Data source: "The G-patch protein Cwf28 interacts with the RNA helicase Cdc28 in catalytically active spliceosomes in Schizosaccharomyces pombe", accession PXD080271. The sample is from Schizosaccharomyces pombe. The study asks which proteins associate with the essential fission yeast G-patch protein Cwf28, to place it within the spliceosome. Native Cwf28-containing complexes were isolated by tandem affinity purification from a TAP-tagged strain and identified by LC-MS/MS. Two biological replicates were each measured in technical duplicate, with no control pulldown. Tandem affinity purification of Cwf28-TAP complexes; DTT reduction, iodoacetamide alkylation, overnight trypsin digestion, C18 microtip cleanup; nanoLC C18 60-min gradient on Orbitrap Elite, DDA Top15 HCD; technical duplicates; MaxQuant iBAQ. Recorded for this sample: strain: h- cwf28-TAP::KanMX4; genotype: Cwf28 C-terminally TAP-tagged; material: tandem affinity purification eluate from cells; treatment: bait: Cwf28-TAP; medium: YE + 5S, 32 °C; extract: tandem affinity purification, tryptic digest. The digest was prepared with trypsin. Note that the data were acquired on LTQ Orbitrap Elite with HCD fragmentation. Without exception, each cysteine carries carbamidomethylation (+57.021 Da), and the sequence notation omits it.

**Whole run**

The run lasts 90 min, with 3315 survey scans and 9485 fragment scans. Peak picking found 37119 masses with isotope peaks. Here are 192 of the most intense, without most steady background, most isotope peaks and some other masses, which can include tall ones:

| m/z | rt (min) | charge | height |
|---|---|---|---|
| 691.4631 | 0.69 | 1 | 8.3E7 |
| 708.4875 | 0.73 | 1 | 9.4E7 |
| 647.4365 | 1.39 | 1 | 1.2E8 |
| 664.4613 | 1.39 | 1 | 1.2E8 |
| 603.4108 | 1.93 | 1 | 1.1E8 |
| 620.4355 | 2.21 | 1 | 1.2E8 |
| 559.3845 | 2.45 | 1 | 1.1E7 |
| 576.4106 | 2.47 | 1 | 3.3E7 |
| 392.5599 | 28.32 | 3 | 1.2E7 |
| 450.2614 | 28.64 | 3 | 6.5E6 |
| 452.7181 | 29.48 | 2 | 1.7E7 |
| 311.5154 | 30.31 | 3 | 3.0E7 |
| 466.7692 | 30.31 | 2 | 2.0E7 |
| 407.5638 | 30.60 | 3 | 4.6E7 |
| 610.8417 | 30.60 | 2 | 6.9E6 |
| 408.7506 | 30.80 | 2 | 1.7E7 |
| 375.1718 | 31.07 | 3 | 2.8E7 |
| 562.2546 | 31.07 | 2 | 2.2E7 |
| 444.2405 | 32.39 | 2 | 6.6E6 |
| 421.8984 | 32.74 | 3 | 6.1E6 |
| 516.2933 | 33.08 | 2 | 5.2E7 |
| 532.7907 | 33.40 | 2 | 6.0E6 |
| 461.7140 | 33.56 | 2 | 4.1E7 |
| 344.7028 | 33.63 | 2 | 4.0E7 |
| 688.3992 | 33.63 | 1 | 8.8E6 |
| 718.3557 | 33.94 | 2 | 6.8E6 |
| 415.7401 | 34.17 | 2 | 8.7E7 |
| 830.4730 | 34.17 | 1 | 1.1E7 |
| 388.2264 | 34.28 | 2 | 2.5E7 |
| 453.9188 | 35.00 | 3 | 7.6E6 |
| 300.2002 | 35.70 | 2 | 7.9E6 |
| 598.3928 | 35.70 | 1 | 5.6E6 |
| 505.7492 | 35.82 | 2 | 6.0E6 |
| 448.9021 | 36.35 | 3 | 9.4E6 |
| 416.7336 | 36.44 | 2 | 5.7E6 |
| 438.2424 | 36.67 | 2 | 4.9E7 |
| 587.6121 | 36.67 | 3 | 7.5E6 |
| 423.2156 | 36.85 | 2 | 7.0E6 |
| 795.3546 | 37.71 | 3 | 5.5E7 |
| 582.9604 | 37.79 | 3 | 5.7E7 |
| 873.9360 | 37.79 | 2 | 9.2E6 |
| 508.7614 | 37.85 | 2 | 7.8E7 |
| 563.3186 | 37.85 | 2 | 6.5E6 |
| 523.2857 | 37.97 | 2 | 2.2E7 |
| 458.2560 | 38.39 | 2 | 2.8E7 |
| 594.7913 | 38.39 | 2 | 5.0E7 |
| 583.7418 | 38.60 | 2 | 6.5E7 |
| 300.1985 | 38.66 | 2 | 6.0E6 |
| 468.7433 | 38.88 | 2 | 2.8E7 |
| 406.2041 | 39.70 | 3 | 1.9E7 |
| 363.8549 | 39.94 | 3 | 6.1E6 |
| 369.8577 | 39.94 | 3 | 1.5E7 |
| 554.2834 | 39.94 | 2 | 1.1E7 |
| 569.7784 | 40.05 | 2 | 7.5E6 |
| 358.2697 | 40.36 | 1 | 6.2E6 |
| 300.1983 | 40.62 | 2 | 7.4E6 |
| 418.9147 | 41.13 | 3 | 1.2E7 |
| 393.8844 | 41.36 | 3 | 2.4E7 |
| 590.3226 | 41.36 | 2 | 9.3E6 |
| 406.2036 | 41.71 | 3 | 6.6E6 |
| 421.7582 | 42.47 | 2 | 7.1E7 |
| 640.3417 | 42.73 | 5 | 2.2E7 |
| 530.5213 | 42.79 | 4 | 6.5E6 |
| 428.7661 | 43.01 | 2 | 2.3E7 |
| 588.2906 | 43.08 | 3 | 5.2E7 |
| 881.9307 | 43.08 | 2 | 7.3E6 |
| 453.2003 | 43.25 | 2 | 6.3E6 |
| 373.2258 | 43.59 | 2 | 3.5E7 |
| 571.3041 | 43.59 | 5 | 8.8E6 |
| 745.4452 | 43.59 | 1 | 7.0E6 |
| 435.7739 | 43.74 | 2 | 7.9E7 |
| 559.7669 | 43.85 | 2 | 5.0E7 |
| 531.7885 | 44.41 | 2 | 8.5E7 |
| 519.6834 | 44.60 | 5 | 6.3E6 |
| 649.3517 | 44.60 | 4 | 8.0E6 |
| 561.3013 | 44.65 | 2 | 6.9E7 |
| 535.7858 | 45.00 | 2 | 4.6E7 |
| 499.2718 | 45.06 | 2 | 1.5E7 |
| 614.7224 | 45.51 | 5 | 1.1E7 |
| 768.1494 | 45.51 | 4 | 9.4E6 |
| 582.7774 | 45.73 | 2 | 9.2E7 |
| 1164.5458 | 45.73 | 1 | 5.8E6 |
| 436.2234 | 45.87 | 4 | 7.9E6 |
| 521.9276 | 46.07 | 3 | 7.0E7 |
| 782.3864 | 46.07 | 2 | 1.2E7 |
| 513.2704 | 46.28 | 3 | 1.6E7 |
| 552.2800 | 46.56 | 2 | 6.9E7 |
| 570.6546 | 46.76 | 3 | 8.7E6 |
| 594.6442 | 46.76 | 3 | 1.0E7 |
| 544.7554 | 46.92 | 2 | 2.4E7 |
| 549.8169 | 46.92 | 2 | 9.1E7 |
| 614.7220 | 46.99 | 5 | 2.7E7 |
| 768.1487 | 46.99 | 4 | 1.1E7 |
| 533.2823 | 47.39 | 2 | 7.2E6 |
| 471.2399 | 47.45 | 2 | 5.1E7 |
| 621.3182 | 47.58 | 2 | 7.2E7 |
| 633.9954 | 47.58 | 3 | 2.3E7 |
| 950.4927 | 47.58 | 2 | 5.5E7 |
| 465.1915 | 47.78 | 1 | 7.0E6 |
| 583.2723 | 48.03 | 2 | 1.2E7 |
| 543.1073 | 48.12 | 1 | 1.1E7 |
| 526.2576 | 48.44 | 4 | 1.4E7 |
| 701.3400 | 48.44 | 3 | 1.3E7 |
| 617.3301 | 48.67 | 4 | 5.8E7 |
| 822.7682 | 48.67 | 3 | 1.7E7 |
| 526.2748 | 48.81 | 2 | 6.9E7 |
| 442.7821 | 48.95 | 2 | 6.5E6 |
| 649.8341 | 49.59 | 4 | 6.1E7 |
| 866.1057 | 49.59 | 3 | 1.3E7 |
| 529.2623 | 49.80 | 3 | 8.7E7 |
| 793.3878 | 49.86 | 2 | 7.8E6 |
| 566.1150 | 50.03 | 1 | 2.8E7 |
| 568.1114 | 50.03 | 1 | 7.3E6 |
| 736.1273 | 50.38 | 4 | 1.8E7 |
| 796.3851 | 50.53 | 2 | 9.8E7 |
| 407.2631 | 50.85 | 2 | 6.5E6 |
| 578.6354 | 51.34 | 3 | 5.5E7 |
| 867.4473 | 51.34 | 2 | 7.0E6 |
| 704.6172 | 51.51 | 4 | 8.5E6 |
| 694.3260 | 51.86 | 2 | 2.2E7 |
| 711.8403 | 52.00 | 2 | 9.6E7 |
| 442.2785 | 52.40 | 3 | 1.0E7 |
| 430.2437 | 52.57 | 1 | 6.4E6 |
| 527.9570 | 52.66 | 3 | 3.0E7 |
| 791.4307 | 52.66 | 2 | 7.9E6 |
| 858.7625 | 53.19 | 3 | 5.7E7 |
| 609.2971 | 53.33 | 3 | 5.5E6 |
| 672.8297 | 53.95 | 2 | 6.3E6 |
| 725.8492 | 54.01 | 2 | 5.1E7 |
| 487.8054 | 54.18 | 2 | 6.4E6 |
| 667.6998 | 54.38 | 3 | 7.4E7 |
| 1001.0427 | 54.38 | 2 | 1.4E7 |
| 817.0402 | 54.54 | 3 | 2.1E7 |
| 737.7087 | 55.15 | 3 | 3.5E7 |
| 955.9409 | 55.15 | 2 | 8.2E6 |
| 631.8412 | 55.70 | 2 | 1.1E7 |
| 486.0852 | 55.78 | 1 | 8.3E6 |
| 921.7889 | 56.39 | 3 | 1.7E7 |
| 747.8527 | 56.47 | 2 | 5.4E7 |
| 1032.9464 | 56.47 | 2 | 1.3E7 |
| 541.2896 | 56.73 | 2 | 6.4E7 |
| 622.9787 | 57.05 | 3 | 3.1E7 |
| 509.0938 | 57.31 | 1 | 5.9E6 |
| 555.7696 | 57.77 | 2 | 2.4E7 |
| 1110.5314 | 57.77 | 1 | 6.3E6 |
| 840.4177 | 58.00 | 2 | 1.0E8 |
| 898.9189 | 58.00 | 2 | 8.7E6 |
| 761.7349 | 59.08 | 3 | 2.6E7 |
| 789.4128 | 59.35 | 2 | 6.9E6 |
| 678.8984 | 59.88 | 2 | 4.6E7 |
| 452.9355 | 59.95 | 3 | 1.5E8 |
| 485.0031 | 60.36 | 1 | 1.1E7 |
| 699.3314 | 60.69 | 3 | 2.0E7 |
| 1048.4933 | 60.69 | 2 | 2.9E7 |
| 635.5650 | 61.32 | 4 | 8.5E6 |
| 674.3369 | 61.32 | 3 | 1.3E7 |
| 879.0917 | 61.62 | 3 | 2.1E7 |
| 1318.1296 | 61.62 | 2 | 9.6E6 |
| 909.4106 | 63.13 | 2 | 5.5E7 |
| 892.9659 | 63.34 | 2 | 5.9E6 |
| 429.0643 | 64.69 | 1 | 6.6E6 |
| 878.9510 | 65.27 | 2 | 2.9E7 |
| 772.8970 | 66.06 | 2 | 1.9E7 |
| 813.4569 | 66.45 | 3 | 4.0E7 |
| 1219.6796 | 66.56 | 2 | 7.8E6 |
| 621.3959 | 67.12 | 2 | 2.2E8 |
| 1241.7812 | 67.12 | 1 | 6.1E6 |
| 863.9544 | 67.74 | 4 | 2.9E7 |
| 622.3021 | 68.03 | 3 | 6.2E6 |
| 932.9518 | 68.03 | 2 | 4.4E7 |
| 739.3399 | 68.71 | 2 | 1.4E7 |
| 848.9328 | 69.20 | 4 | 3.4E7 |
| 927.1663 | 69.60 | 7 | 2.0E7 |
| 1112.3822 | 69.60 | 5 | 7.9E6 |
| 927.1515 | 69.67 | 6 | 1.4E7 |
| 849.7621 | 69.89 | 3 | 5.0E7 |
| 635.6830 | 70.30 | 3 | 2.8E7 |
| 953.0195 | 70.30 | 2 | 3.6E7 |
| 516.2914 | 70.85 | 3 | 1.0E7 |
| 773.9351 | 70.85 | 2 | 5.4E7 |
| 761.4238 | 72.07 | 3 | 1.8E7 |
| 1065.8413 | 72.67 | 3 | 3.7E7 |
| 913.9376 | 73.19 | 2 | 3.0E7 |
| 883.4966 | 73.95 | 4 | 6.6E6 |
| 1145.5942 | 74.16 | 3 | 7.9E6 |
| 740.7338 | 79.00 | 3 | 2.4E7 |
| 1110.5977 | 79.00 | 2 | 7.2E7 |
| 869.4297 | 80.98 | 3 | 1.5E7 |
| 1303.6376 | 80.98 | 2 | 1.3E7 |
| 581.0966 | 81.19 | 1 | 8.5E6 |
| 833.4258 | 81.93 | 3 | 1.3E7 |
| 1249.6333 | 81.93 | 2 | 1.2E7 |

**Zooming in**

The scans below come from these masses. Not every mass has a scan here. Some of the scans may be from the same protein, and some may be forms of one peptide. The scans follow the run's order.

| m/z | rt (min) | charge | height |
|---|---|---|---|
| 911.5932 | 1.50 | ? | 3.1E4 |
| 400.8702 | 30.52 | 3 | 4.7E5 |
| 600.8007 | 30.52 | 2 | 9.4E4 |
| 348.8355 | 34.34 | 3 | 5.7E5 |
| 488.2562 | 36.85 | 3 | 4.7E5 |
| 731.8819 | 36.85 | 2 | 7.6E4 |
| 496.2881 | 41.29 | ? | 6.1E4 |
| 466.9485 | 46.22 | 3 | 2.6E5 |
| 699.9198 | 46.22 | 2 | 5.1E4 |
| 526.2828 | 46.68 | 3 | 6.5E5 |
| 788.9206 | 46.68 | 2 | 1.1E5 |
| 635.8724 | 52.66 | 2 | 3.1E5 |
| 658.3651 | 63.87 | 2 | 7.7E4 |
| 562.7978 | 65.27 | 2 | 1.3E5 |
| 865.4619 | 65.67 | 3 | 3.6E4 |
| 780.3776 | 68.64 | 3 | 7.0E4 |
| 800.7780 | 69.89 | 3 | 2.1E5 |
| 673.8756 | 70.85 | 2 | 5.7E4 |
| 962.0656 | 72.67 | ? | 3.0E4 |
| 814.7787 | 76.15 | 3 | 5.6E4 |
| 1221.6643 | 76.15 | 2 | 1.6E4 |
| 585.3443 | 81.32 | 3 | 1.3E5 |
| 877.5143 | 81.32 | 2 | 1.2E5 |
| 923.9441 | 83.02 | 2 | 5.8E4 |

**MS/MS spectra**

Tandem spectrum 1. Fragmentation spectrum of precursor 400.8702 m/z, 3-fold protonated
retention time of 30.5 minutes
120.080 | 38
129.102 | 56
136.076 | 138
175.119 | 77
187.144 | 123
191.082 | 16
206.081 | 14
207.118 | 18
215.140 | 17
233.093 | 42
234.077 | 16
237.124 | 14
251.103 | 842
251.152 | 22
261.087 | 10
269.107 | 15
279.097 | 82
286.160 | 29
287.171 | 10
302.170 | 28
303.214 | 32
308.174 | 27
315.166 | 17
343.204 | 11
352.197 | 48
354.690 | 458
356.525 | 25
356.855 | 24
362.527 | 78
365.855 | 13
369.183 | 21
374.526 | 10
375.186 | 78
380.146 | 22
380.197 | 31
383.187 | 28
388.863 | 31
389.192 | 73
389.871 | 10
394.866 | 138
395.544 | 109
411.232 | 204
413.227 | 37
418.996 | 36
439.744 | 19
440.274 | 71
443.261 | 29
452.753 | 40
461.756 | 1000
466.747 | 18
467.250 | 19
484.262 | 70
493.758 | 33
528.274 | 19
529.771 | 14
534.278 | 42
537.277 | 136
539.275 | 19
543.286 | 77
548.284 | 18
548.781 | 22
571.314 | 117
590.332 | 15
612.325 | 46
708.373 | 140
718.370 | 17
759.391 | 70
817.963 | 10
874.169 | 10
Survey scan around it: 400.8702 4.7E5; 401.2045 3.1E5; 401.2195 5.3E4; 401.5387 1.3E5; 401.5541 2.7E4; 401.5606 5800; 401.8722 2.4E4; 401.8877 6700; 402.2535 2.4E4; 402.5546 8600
Proposed sequence: DYTIHMHKR
Certainty: 99%
Labelled peaks: 136.076 imm Y; 175.119 y1; 187.144 int TI-CO; 215.140 int TI; 251.103 a2; 251.152 int IH; 261.087 b2-H2O; 269.107 int HM; 279.097 b2; 286.160 y4++; 303.214 y2; 308.174 y7+++; 352.197 int TIH; 354.690 y5++; 362.527 y8+++; 380.146 b3; 394.866 p-H2O+++; 411.232 y6++; 440.274 y3; 452.753 y7-H2O++; 461.756 y7++; 534.278 y8-H2O++; 543.286 y8++; 571.314 y4; 708.373 y5

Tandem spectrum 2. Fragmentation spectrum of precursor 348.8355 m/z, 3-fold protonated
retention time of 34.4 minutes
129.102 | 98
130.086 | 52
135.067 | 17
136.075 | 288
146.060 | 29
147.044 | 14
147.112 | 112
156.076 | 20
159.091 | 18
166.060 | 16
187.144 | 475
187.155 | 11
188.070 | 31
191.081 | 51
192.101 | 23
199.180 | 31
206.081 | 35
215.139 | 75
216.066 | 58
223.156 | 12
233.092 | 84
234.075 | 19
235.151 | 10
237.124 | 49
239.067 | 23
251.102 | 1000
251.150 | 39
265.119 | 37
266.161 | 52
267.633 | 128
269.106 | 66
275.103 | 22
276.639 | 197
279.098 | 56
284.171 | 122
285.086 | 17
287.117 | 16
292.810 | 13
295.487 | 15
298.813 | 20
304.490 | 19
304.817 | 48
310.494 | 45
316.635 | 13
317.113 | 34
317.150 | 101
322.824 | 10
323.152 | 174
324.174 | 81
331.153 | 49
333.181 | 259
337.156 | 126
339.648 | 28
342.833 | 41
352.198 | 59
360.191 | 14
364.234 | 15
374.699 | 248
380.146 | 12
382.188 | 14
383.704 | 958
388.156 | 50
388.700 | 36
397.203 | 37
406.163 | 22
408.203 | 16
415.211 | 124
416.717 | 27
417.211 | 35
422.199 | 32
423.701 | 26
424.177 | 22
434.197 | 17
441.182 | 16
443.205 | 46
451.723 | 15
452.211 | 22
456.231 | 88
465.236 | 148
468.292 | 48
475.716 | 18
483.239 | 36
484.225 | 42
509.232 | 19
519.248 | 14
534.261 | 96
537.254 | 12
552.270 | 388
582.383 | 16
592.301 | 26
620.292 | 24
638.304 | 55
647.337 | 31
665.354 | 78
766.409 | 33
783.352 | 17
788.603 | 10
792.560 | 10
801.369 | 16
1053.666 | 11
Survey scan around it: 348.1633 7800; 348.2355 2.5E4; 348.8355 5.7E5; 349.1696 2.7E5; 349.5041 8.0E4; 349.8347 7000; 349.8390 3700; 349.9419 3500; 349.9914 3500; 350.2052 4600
Compared with scan 1, the neutral mass is about 156.10 Da lighter. The peaks in common include that scan's b2 and b3. Moved by the same mass, divided by the ion's charge: scan 1's y2 to 147.112 (y1 here), y3 to 284.171 (y2 here), y4 to 415.211 (y3 here), y5 to 552.270 (y4 here), y5++ to 276.639 (y4++ here).
Proposed sequence: DYTIHMHK
Certainty: 99%
Labelled peaks: 129.102 y1-H2O; 130.086 y1-NH3; 136.075 imm Y; 147.112 y1; 187.144 int TI-CO; 215.139 int TI; 223.156 int IH-CO; 237.124 int YT-CO; 251.102 a2; 251.150 int IH; 265.119 int YT; 266.161 y2-H2O; 269.106 int HM; 276.639 y4++; 279.098 b2; 284.171 y2; 310.494 y7+++; 333.181 y5++; 342.833 p-H2O+++; 352.198 int TIH; 374.699 y6-H2O++; 380.146 b3; 382.188 int IHM; 383.704 y6++; 397.203 y3-H2O; 406.163 int HMH; 415.211 y3; 456.231 y7-H2O++; 465.236 y7++; 483.239 int TIHM; 519.248 int IHMH; 534.261 y4-H2O; 552.270 y4; 665.354 y5; 766.409 y6

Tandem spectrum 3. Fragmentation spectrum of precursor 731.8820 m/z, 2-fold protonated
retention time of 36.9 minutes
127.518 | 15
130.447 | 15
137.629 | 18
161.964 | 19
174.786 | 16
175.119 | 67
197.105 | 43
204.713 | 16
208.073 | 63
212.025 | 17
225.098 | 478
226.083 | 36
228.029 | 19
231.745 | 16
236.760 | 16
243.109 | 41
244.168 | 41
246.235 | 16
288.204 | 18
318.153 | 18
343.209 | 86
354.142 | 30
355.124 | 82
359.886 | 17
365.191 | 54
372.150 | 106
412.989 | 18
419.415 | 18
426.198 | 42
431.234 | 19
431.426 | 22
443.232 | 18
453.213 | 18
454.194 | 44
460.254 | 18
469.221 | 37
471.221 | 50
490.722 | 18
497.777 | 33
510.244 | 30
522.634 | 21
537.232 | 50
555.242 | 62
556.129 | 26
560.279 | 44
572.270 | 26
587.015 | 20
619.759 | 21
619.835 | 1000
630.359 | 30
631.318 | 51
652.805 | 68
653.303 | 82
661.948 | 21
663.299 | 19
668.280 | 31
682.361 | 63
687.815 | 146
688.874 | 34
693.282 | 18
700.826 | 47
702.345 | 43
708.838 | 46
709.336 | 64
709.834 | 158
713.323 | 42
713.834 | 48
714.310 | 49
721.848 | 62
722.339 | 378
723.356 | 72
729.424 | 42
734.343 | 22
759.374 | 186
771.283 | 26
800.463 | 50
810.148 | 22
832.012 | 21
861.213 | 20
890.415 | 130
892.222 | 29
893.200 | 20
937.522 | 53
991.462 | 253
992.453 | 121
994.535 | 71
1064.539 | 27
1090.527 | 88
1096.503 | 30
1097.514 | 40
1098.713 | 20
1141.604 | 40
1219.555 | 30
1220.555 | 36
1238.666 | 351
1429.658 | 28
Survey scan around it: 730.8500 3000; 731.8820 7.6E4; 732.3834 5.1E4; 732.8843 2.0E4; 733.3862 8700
Proposed sequence: SHPFGHAVVAGVER
Certainty: 99%
Labelled peaks: 175.119 y1; 197.105 a2; 225.098 b2; 365.191 int GHAV; 443.232 y4-NH3; 460.254 y4; 469.221 b4; 497.777 y10++; 510.244 int PFGHA; 619.835 y12++; 630.359 y6; 663.299 b6; 729.424 y7; 734.343 b7; 800.463 y8; 937.522 y9; 994.535 y10; 1141.604 y11; 1238.666 y12

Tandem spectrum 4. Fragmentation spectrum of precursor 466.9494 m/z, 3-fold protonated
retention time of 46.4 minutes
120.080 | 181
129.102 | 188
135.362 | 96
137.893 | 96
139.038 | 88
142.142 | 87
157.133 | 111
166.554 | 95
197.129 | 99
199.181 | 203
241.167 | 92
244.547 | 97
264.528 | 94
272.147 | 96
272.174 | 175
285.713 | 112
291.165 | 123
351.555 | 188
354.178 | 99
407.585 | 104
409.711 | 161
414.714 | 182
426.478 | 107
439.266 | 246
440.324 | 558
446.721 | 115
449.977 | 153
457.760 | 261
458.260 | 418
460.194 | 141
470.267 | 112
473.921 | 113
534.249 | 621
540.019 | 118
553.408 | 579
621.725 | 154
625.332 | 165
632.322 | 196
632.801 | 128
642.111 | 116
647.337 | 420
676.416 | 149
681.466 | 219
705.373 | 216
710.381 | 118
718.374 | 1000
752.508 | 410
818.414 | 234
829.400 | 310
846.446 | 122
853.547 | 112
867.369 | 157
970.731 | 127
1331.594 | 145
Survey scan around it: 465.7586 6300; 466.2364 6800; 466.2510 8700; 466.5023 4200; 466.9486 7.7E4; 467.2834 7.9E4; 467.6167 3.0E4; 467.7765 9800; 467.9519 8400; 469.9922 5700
Proposed sequence: KVVILQAIDQGSK
Certainty: 99%
Labelled peaks: 129.102 y1-H2O; 291.165 y3; 414.714 y8-H2O++; 440.324 b4; 534.249 y5; 553.408 b5; 647.337 y6; 681.466 b6; 718.374 y7; 752.508 b7; 829.400 y8-NH3

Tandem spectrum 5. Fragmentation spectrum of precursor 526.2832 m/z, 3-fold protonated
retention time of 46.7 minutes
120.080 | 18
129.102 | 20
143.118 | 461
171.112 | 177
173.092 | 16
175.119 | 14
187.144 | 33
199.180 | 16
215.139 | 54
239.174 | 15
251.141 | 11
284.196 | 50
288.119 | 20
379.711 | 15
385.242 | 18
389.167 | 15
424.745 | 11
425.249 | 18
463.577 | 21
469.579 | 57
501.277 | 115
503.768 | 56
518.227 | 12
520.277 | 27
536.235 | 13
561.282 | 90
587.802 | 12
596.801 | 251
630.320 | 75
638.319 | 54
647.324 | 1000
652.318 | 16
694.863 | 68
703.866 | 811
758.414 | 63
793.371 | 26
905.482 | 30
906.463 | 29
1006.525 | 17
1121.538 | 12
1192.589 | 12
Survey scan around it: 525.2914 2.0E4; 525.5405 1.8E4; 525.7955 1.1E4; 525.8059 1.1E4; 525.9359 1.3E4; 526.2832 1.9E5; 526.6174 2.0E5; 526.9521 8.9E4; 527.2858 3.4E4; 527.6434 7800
Proposed sequence: GLITADTFKEPTQR
Certainty: 99%
Labelled peaks: 120.080 imm F; 143.118 a2; 171.112 b2; 173.092 int TA; 175.119 y1; 187.144 int IT-CO; 215.139 int IT; 251.141 y4++; 284.196 b3; 288.119 int TAD; 379.711 y6++; 385.242 b4; 389.167 int TADT; 469.579 y12+++; 501.277 y4; 503.768 y8++; 520.277 p-H2O+++; 561.282 y9++; 596.801 y10++; 630.320 y5; 638.319 y11-H2O++; 647.324 y11++; 694.863 y12-H2O++; 703.866 y12++; 758.414 y6; 905.482 y7; 1006.525 y8; 1192.589 y10

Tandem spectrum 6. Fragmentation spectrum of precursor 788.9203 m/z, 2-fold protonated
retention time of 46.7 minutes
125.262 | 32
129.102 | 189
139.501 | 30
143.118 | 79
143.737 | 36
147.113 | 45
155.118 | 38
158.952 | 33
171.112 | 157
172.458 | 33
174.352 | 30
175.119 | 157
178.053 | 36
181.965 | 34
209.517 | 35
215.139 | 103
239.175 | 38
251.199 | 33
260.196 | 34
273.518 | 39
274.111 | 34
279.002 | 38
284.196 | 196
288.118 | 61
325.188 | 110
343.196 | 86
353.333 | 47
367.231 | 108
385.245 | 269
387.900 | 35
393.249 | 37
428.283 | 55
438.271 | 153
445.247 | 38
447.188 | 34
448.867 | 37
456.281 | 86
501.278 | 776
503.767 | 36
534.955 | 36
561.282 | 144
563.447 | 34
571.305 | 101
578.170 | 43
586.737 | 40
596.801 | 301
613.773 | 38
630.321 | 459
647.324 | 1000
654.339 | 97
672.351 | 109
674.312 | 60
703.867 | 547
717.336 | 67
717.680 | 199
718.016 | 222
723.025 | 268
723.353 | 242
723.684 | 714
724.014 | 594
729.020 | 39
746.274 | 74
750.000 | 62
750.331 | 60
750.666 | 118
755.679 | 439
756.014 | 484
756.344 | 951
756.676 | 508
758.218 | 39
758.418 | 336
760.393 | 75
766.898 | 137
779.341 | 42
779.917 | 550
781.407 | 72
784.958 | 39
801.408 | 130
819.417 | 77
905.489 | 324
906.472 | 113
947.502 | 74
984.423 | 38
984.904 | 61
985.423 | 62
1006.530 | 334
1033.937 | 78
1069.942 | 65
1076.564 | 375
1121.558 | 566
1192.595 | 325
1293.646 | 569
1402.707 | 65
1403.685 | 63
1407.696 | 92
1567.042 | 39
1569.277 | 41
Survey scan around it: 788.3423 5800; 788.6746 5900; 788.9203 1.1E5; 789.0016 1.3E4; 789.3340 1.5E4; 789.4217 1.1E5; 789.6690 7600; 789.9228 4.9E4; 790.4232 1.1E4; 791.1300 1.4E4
The same neutral mass as scan 5, in a different charge state and at about the same time. Recurring here: that scan's y7, y8, y8++, y9++, y10, y10++, y11++ and y12++.
Proposed sequence: GLITADTFKEPTQR
Certainty: 99%
Labelled peaks: 143.118 a2; 171.112 b2; 175.119 y1; 215.139 int IT; 284.196 b3; 288.118 int TAD; 367.231 b4-H2O; 385.245 b4; 428.283 a5; 438.271 b5-H2O; 456.281 b5; 501.278 y4; 503.767 y8++; 561.282 y9++; 571.305 b6; 596.801 y10++; 630.321 y5; 647.324 y11++; 654.339 b7-H2O; 672.351 b7; 703.867 y12++; 758.418 y6; 779.917 p-H2O++; 801.408 b8-H2O; 819.417 b8; 905.489 y7; 1006.530 y8; 1076.564 b10; 1121.558 y9; 1192.595 y10; 1293.646 y11; 1402.707 b13

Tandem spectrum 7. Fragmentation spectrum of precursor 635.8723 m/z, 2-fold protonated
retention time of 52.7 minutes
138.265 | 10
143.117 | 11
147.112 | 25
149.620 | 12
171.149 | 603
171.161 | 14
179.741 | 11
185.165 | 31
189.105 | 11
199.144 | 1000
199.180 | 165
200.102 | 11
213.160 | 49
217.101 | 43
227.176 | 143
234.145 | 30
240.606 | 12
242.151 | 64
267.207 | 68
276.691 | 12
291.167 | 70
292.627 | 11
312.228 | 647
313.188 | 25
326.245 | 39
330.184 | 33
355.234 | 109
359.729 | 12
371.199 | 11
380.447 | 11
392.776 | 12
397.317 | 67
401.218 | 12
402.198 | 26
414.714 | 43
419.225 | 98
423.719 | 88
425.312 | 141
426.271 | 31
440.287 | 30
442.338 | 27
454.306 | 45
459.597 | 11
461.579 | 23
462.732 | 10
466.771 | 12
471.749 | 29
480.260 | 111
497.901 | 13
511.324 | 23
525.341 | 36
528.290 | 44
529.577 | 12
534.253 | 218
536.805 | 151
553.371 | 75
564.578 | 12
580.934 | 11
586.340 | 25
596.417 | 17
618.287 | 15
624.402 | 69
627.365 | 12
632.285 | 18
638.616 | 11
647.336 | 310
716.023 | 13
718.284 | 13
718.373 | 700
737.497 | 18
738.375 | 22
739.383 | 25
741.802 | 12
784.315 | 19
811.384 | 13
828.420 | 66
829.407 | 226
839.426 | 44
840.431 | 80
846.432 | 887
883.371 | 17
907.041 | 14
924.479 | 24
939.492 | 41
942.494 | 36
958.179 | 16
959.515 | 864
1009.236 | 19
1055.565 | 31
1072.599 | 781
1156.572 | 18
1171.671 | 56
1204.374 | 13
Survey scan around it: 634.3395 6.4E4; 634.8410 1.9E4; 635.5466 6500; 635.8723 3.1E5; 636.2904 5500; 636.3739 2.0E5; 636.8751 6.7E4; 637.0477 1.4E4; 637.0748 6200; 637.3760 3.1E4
Against scan 4, this peptide measures about 128.10 Da lighter. Shared peaks include that scan's y3, y5, y6 and y7. Shifted by that mass: that scan's b4 to 312.228 (b3 here), b5 to 425.312 (b4 here), b6 to 553.371 (b5 here), b7 to 624.402 (b6 here).
Proposed sequence: VVILQAIDQGSK
Certainty: 99%
Labelled peaks: 147.112 y1; 171.149 a2; 185.165 int VI-CO; 199.144 b2; 199.180 int IL-CO; 200.102 int QA; 213.160 int VI; 227.176 int IL; 234.145 y2; 242.151 int LQ; 291.167 y3; 312.228 b3; 313.188 int LQA; 326.245 int VIL; 355.234 int ILQ; 397.317 a4; 401.218 y4-H2O; 402.198 y4-NH3; 414.714 y8-H2O++; 419.225 y4; 423.719 y8++; 425.312 b4; 426.271 int ILQA; 454.306 int VILQ; 471.749 y9-NH3++; 480.260 y9++; 528.290 y10-NH3++; 534.253 y5; 536.805 y10++; 553.371 b5; 586.340 y11++; 596.417 a6; 624.402 b6; 627.365 p-NH3++; 647.336 y6; 718.373 y7; 737.497 b7; 828.420 y8-H2O; 829.407 y8-NH3; 846.432 y8; 942.494 y9-NH3; 959.515 y9; 1055.565 y10-NH3; 1072.599 y10; 1171.671 y11

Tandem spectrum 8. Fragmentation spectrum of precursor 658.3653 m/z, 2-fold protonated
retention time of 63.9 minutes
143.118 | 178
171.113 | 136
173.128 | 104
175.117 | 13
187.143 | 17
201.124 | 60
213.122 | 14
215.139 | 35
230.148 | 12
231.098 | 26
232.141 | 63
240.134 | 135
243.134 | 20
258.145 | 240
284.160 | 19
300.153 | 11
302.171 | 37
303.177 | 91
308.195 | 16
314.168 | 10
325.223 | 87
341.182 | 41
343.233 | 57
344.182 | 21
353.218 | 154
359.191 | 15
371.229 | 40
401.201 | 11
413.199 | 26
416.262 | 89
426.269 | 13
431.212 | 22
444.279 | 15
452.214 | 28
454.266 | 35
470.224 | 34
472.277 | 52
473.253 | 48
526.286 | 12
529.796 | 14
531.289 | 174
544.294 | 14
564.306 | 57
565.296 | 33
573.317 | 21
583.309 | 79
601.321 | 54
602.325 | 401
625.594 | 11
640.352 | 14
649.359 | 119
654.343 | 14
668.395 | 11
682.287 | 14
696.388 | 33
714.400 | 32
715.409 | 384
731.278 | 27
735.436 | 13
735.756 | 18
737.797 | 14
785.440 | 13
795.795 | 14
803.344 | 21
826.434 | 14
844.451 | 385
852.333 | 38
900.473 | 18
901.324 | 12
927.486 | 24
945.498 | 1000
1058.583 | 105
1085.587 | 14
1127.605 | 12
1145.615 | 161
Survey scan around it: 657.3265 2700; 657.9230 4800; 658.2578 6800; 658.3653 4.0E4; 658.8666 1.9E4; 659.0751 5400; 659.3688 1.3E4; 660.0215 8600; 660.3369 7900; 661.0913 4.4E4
Proposed sequence: GLSITELADIAGR
Certainty: 99%
Labelled peaks: 143.118 a2; 171.113 b2; 173.128 int LS-CO; 175.117 y1; 187.143 int IT-CO; 201.124 int LS; 215.139 int IT; 230.148 a3; 231.098 int TE; 232.141 y2; 240.134 b3-H2O; 243.134 int EL; 258.145 b3; 284.160 int SIT-H2O; 300.153 int LAD; 302.171 int SIT; 303.177 y3; 314.168 int ELA; 343.233 a4; 344.182 int ITE; 353.218 b4-H2O; 371.229 b4; 416.262 y4; 431.212 int SITE; 444.279 a5; 454.266 b5-H2O; 472.277 b5; 473.253 y9++; 529.796 y10++; 531.289 y5; 564.306 y11-H2O++; 573.317 y11++; 583.309 b6-H2O; 601.321 b6; 602.325 y6; 649.359 p-H2O++; 696.388 b7-H2O; 714.400 b7; 715.409 y7; 785.440 b8; 826.434 y8-H2O; 844.451 y8; 900.473 b9; 927.486 y9-H2O; 945.498 y9; 1058.583 y10; 1127.605 y11-H2O; 1145.615 y11

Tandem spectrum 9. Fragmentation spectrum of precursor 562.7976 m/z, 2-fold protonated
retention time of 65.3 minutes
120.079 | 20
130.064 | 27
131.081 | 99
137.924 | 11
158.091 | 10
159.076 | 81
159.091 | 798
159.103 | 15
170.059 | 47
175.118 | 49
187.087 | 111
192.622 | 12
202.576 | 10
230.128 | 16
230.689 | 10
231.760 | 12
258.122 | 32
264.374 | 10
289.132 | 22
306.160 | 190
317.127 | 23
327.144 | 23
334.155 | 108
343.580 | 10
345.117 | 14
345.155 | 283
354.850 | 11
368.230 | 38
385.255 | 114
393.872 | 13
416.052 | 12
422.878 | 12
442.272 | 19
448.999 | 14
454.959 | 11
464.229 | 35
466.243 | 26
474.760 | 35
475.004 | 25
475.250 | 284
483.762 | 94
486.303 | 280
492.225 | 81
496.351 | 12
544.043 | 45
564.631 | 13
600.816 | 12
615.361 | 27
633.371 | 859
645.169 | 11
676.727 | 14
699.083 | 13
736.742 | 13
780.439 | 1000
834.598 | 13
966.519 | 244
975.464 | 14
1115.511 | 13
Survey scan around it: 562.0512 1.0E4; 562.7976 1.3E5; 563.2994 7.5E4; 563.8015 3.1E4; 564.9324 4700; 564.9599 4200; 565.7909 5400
Proposed sequence: SAWFFTPLR
Certainty: 99%
Labelled peaks: 120.079 imm F; 131.081 a2; 158.091 y1-NH3; 159.076 b2; 159.091 imm W; 175.118 y1; 230.128 int AW-CO; 258.122 int AW; 306.160 int WF-CO; 327.144 b3-H2O; 334.155 int WF; 345.155 b3; 368.230 y3-NH3; 385.255 y3; 464.229 a4; 474.760 y7-H2O++; 475.250 y7-NH3++; 483.762 y7++; 486.303 y4; 492.225 b4; 615.361 y5-H2O; 633.371 y5; 780.439 y6; 966.519 y7

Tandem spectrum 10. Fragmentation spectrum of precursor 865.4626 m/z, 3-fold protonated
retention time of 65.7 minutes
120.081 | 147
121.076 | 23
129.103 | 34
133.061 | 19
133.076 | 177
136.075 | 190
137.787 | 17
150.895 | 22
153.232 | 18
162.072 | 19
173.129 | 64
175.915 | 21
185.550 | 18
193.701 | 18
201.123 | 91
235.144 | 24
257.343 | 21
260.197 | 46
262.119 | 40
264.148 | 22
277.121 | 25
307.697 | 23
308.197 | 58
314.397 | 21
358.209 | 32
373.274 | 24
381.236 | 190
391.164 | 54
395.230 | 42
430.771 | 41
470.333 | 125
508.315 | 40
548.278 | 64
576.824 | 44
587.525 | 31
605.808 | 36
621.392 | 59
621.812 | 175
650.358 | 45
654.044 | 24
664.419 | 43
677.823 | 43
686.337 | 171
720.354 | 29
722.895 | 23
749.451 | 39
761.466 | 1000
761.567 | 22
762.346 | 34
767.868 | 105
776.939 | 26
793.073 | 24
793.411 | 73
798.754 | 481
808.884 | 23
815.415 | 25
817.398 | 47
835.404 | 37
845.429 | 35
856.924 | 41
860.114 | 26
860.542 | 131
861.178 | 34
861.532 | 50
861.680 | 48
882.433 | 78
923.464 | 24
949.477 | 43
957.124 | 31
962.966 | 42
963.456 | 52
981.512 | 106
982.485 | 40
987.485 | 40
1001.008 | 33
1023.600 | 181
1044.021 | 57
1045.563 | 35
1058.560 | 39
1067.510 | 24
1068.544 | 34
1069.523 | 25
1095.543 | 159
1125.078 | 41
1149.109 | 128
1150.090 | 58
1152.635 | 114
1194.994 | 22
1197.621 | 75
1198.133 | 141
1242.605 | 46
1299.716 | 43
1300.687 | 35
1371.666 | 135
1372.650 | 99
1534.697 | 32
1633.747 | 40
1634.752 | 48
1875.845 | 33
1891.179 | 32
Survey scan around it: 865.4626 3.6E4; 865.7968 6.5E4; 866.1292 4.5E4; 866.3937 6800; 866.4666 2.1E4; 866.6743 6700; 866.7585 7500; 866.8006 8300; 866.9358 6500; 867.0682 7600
Proposed sequence: ISPPILQMSDVNFEYVPGHPILK
Certainty: 99%
Labelled peaks: 120.081 imm F; 129.103 y1-H2O; 136.075 imm Y; 173.129 a2; 201.123 b2; 260.197 y2; 262.119 int NF; 308.197 int PPI; 373.274 y3; 381.236 y7++; 391.164 int NFE; 395.230 b4; 430.771 y8++; 470.333 y4; 508.315 b5; 576.824 y10++; 621.392 b6; 650.358 y11++; 664.419 y6; 749.451 b7; 761.466 y7; 798.754 y21+++; 860.542 y8; 923.464 y16++; 987.485 y17++; 1023.600 y9; 1044.021 y18++; 1149.109 y20++; 1152.635 y10; 1197.621 y21++; 1198.133 y21++ isotope; 1299.716 y11

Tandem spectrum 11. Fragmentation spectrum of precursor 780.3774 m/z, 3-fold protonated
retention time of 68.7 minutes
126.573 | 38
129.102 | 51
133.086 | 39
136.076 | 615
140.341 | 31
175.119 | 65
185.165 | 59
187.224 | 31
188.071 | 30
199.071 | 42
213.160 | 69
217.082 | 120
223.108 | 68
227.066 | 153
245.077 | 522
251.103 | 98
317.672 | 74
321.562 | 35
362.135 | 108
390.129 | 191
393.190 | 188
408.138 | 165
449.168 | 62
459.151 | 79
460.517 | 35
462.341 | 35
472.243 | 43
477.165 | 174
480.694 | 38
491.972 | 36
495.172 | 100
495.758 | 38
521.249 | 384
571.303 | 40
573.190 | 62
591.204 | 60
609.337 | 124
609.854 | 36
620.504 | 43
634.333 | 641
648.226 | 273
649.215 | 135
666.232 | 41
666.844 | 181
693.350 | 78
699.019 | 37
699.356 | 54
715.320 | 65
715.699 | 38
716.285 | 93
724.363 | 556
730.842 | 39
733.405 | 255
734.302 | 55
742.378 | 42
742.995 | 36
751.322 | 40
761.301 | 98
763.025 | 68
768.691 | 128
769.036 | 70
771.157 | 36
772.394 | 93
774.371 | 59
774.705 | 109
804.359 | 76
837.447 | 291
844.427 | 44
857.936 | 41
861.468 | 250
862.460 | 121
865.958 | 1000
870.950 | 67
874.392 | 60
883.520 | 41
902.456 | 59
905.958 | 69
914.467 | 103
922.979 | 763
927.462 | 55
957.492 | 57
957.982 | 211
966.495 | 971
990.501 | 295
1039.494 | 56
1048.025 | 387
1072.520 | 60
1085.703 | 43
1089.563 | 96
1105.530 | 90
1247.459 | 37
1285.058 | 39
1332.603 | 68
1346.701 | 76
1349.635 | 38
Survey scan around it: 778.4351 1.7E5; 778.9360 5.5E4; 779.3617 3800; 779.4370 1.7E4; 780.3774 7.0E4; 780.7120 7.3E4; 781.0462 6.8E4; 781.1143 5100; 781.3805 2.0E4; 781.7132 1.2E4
Proposed sequence: EDYSNGLLDDKVEQVLQSMR
Certainty: 99%
Labelled peaks: 136.076 imm Y; 175.119 y1; 185.165 int VL-CO; 213.160 int VL; 217.082 a2; 223.108 int YS-CO; 227.066 b2-H2O; 245.077 b2; 251.103 int YS; 317.672 y5++; 390.129 b3-H2O; 393.190 y3; 408.138 b3; 472.243 int LDDK; 477.165 b4-H2O; 495.172 b4; 495.758 y8++; 521.249 y4; 591.204 b5-H2O; 609.337 y10++; 634.333 y5; 648.226 b6-H2O; 649.215 b6-NH3; 666.232 b6; 666.844 y11++; 699.019 y18+++; 699.356 y18+++ isotope; 724.363 y12++; 733.405 y6; 772.394 y13-NH3++; 774.371 p-H2O+++; 774.705 p-NH3+++; 837.447 y14++; 844.427 y7-NH3; 861.468 y7; 865.958 y15++; 874.392 b8-H2O; 914.467 y16-NH3++; 922.979 y16++; 957.492 y17-H2O++; 957.982 y17-NH3++; 966.495 y17++; 990.501 y8; 1048.025 y18++; 1089.563 y9; 1105.530 y19++; 1332.603 b12-NH3

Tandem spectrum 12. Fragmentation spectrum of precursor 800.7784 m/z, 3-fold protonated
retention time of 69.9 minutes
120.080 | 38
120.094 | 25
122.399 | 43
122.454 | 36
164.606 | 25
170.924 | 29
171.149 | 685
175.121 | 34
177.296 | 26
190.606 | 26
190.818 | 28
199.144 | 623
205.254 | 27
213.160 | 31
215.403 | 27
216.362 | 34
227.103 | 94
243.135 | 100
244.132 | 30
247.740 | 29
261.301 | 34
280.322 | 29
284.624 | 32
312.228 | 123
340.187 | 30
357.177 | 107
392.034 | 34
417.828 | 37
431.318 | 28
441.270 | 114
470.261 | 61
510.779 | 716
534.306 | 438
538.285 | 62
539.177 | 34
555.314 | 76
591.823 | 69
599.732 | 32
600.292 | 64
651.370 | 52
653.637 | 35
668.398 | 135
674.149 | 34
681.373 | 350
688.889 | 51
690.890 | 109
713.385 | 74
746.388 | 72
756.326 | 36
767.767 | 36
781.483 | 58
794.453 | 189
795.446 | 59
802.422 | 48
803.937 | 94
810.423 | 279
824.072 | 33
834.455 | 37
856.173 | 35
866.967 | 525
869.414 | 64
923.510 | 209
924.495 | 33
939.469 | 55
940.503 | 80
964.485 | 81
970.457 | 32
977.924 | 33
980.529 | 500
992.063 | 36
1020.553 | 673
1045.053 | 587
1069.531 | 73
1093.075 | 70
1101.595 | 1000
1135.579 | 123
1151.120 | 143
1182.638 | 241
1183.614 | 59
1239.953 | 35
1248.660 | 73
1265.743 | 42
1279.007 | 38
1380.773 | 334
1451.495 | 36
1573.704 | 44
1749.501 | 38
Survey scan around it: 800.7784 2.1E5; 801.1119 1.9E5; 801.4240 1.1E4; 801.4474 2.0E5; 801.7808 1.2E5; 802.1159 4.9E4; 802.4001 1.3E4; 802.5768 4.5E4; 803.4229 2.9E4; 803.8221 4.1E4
Proposed sequence: VVLENLIQDKLDPELFPYVR
Certainty: 99%
Labelled peaks: 120.080 imm F; 171.149 a2; 175.121 y1; 199.144 b2; 213.160 int VL; 227.103 int PE; 243.135 int LE; 312.228 b3; 340.187 int PEL; 357.177 int LEN; 441.270 b4; 470.261 int LENL; 510.779 y8++; 534.306 y4; 538.285 b5-NH3; 555.314 b5; 651.370 b6-NH3; 668.398 b6; 681.373 y5; 688.889 y11++; 690.890 b12++; 781.483 b7; 794.453 y6; 803.937 b14++; 810.423 y13++; 866.967 y14++; 980.529 y16++; 1020.553 y8; 1045.053 y17++; 1093.075 y18-NH3++; 1101.595 y18++; 1135.579 y9; 1151.120 y19++; 1248.660 y10; 1265.743 b11; 1380.773 b12

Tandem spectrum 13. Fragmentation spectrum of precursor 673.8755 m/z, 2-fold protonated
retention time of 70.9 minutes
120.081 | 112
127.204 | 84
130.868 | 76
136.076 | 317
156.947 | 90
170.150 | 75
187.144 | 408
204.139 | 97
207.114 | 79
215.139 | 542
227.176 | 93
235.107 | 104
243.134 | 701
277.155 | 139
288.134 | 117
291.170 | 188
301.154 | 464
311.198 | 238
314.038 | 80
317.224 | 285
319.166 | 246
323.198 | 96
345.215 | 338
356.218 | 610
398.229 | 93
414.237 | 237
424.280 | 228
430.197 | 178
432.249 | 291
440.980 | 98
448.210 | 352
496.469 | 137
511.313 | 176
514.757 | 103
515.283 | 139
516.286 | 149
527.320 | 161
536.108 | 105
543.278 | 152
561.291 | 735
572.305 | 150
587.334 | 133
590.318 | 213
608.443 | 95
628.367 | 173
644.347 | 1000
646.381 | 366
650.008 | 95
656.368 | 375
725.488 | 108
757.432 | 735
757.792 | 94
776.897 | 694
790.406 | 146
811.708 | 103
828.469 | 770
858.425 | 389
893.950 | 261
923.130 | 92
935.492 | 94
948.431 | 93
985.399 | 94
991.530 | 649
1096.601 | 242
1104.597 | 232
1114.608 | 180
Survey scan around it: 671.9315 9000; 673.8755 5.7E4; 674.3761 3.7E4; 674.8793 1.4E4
Proposed sequence: no confident match

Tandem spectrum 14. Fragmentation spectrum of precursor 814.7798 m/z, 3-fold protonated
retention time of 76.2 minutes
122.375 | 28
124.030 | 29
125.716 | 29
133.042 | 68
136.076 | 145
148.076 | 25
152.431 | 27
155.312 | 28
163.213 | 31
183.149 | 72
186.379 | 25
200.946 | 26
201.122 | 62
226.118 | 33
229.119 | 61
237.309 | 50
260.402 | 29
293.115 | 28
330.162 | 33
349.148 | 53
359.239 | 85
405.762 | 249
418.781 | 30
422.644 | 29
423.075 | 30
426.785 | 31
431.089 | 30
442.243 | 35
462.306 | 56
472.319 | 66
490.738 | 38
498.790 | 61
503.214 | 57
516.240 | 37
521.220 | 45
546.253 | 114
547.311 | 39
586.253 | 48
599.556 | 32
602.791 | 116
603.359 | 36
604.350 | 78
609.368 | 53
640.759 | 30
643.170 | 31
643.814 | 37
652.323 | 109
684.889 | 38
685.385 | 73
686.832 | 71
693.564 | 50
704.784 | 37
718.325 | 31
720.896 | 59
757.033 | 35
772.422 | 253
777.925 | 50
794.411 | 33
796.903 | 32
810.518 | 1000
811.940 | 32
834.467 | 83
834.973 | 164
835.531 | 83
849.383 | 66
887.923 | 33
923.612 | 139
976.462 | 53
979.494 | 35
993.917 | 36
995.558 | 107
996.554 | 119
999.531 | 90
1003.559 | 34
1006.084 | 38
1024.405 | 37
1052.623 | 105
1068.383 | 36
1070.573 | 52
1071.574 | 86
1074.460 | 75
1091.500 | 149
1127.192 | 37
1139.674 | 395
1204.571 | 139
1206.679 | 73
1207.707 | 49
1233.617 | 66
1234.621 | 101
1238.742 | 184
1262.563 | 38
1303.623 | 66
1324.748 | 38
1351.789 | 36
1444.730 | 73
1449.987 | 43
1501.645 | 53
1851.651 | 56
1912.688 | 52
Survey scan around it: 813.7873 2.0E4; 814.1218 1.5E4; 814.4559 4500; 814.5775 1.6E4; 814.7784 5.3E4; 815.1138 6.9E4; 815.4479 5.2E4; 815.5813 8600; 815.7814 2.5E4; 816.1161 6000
Proposed sequence: EVYETLNNQLVSELPQLIALR
Certainty: 99%
Labelled peaks: 136.076 imm Y; 201.122 a2; 226.118 int PQ; 229.119 b2; 293.115 int YE; 359.239 y3; 405.762 y7++; 462.306 y8++; 472.319 y4; 503.214 b4-H2O; 521.220 b4; 810.518 y7; 849.383 b7; 923.612 y8; 1074.460 b9-NH3; 1091.500 b9; 1139.674 y10; 1204.571 b10; 1238.742 y11

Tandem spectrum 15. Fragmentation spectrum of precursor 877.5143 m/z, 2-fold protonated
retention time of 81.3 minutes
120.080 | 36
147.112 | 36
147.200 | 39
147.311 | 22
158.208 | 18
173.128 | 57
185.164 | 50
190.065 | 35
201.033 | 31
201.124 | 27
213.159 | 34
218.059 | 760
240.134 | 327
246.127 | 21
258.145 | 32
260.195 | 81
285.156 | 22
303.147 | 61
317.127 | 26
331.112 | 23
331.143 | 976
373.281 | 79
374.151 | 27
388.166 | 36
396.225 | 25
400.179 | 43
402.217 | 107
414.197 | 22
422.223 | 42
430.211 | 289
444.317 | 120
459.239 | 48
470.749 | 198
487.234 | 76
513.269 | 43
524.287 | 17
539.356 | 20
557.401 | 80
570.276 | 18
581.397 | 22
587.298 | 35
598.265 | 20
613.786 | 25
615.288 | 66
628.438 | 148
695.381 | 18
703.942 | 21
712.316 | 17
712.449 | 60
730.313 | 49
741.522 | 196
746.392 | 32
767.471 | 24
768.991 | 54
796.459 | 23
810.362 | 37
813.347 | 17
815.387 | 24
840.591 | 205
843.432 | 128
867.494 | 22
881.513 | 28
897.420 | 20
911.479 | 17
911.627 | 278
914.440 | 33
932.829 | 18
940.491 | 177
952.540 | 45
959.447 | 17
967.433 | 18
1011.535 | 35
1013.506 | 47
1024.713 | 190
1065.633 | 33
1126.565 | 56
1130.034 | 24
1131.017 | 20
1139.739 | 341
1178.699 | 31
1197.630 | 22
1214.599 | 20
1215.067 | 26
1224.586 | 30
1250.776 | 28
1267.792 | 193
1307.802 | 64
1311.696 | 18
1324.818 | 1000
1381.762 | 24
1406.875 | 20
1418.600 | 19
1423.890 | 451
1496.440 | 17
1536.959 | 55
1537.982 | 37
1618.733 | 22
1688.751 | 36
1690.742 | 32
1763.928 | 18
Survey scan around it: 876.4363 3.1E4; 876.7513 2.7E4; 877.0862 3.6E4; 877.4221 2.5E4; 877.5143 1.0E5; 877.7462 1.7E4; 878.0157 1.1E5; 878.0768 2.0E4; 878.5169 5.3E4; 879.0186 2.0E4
Proposed sequence: GCIVGQDLAVLALAIIK
Certainty: 99%
Labelled peaks: 147.112 y1; 185.164 int IV-CO; 190.065 a2; 213.159 int IV; 218.059 b2; 260.195 y2; 285.156 int VGQ; 303.147 a3; 331.143 b3; 373.281 y3; 400.179 int VGQD; 402.217 a4; 414.197 int GQDL; 430.211 b4; 444.317 y4; 459.239 a5; 487.234 b5; 557.401 y5; 587.298 a6; 598.265 b6-NH3; 615.288 b6; 628.438 y6; 712.449 y14++; 730.313 b7; 741.522 y7; 768.991 y15++; 840.591 y8; 897.420 b9-NH3; 911.627 y9; 914.440 b9; 1013.506 b10; 1024.713 y10; 1139.739 y11; 1197.630 b12; 1250.776 y12-NH3; 1267.792 y12; 1307.802 y13-NH3; 1324.818 y13; 1381.762 b14; 1423.890 y14; 1536.959 y15

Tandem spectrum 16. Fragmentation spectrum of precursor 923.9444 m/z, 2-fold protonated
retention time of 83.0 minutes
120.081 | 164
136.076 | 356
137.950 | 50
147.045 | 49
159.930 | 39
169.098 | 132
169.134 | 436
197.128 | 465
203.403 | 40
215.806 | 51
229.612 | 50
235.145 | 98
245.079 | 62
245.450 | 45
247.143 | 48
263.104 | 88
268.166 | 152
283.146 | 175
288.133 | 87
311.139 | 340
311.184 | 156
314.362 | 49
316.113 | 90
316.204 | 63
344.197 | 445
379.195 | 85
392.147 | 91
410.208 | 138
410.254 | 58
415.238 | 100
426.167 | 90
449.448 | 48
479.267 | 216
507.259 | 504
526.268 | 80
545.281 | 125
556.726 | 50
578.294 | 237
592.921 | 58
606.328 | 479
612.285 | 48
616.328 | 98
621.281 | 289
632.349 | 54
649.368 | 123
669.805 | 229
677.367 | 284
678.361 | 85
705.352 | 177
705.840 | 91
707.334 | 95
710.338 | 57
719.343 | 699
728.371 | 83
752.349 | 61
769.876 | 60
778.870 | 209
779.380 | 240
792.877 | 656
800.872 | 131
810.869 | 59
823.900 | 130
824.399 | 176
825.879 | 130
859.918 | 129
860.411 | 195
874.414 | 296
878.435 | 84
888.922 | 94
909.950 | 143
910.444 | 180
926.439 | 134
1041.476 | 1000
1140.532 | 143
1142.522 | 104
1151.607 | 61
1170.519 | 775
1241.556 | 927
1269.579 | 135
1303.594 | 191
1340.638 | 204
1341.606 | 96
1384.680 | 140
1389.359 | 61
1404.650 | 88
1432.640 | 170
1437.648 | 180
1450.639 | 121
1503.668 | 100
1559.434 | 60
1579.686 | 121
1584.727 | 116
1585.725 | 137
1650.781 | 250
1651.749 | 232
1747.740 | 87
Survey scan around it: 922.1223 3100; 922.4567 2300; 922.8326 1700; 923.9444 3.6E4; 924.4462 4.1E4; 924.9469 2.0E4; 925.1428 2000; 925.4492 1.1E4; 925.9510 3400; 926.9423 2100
Proposed sequence: no peptide assigned

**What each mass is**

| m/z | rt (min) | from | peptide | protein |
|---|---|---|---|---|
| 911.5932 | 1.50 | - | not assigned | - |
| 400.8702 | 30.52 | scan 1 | DYTIHMHKR | rpl31 |
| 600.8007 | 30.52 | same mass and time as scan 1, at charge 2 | DYTIHMHKR | rpl31 |
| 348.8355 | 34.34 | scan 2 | DYTIHMHK | rpl31 |
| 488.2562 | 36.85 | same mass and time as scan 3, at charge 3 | SHPFGHAVVAGVER | rpl2701 (or a close relative) |
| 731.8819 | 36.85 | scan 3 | SHPFGHAVVAGVER | rpl2701 (or a close relative) |
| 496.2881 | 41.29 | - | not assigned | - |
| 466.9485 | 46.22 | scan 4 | KVVILQAIDQGSK | rpl2701 |
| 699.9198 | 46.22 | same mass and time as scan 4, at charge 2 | KVVILQAIDQGSK | rpl2701 |
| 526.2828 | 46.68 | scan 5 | GLITADTFKEPTQR | rpl2701 |
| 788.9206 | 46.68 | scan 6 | GLITADTFKEPTQR | rpl2701 |
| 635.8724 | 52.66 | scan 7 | VVILQAIDQGSK | rpl2701 |
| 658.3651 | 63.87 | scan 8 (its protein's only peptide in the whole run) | GLSITELADIAGR | SPAC3A11.10c (rests on one peptide) |
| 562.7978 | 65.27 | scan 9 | SAWFFTPLR | rpl2701 (or a close relative) |
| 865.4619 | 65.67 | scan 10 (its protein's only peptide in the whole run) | ISPPILQMSDVNFEYVPGHPILK | SPBC29A3.09c (rests on one peptide) |
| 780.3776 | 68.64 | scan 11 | EDYSNGLLDDKVEQVLQSMR | hob3 |
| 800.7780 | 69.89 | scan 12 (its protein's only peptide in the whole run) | VVLENLIQDKLDPELFPYVR | sec1 (rests on one peptide) |
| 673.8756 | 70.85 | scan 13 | not assigned | - |
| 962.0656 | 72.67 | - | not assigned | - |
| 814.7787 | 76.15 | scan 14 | EVYETLNNQLVSELPQLIALR | hob3 |
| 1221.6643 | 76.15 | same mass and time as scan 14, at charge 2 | EVYETLNNQLVSELPQLIALR | hob3 |
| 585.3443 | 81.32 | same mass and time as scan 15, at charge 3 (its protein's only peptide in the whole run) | GCIVGQDLAVLALAIIK | rps601 (rests on one peptide) |
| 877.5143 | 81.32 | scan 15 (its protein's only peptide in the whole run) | GCIVGQDLAVLALAIIK | rps601 (rests on one peptide) |
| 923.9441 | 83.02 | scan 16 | not assigned | - |

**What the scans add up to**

- Scans 1 and 2: 2 peptides of Large ribosomal subunit protein eL31 (rpl31, Q9URX6). These scans cover residues 16-24 of its 113 residues.
- Scans 3, 4, 5, 6, 7 and 9: 5 peptides of Large ribosomal subunit protein eL27A (rpl2701, O14388). These scans cover residues 22-48, 94-107 and 127-135 of its 136 residues. 2 of the peptides could also come from a close relative.
- Scans 11 and 14: 2 peptides of Protein hob3 (hob3, Q9UUM7). These scans cover residues 175-195 and 234-253 of its 264 residues.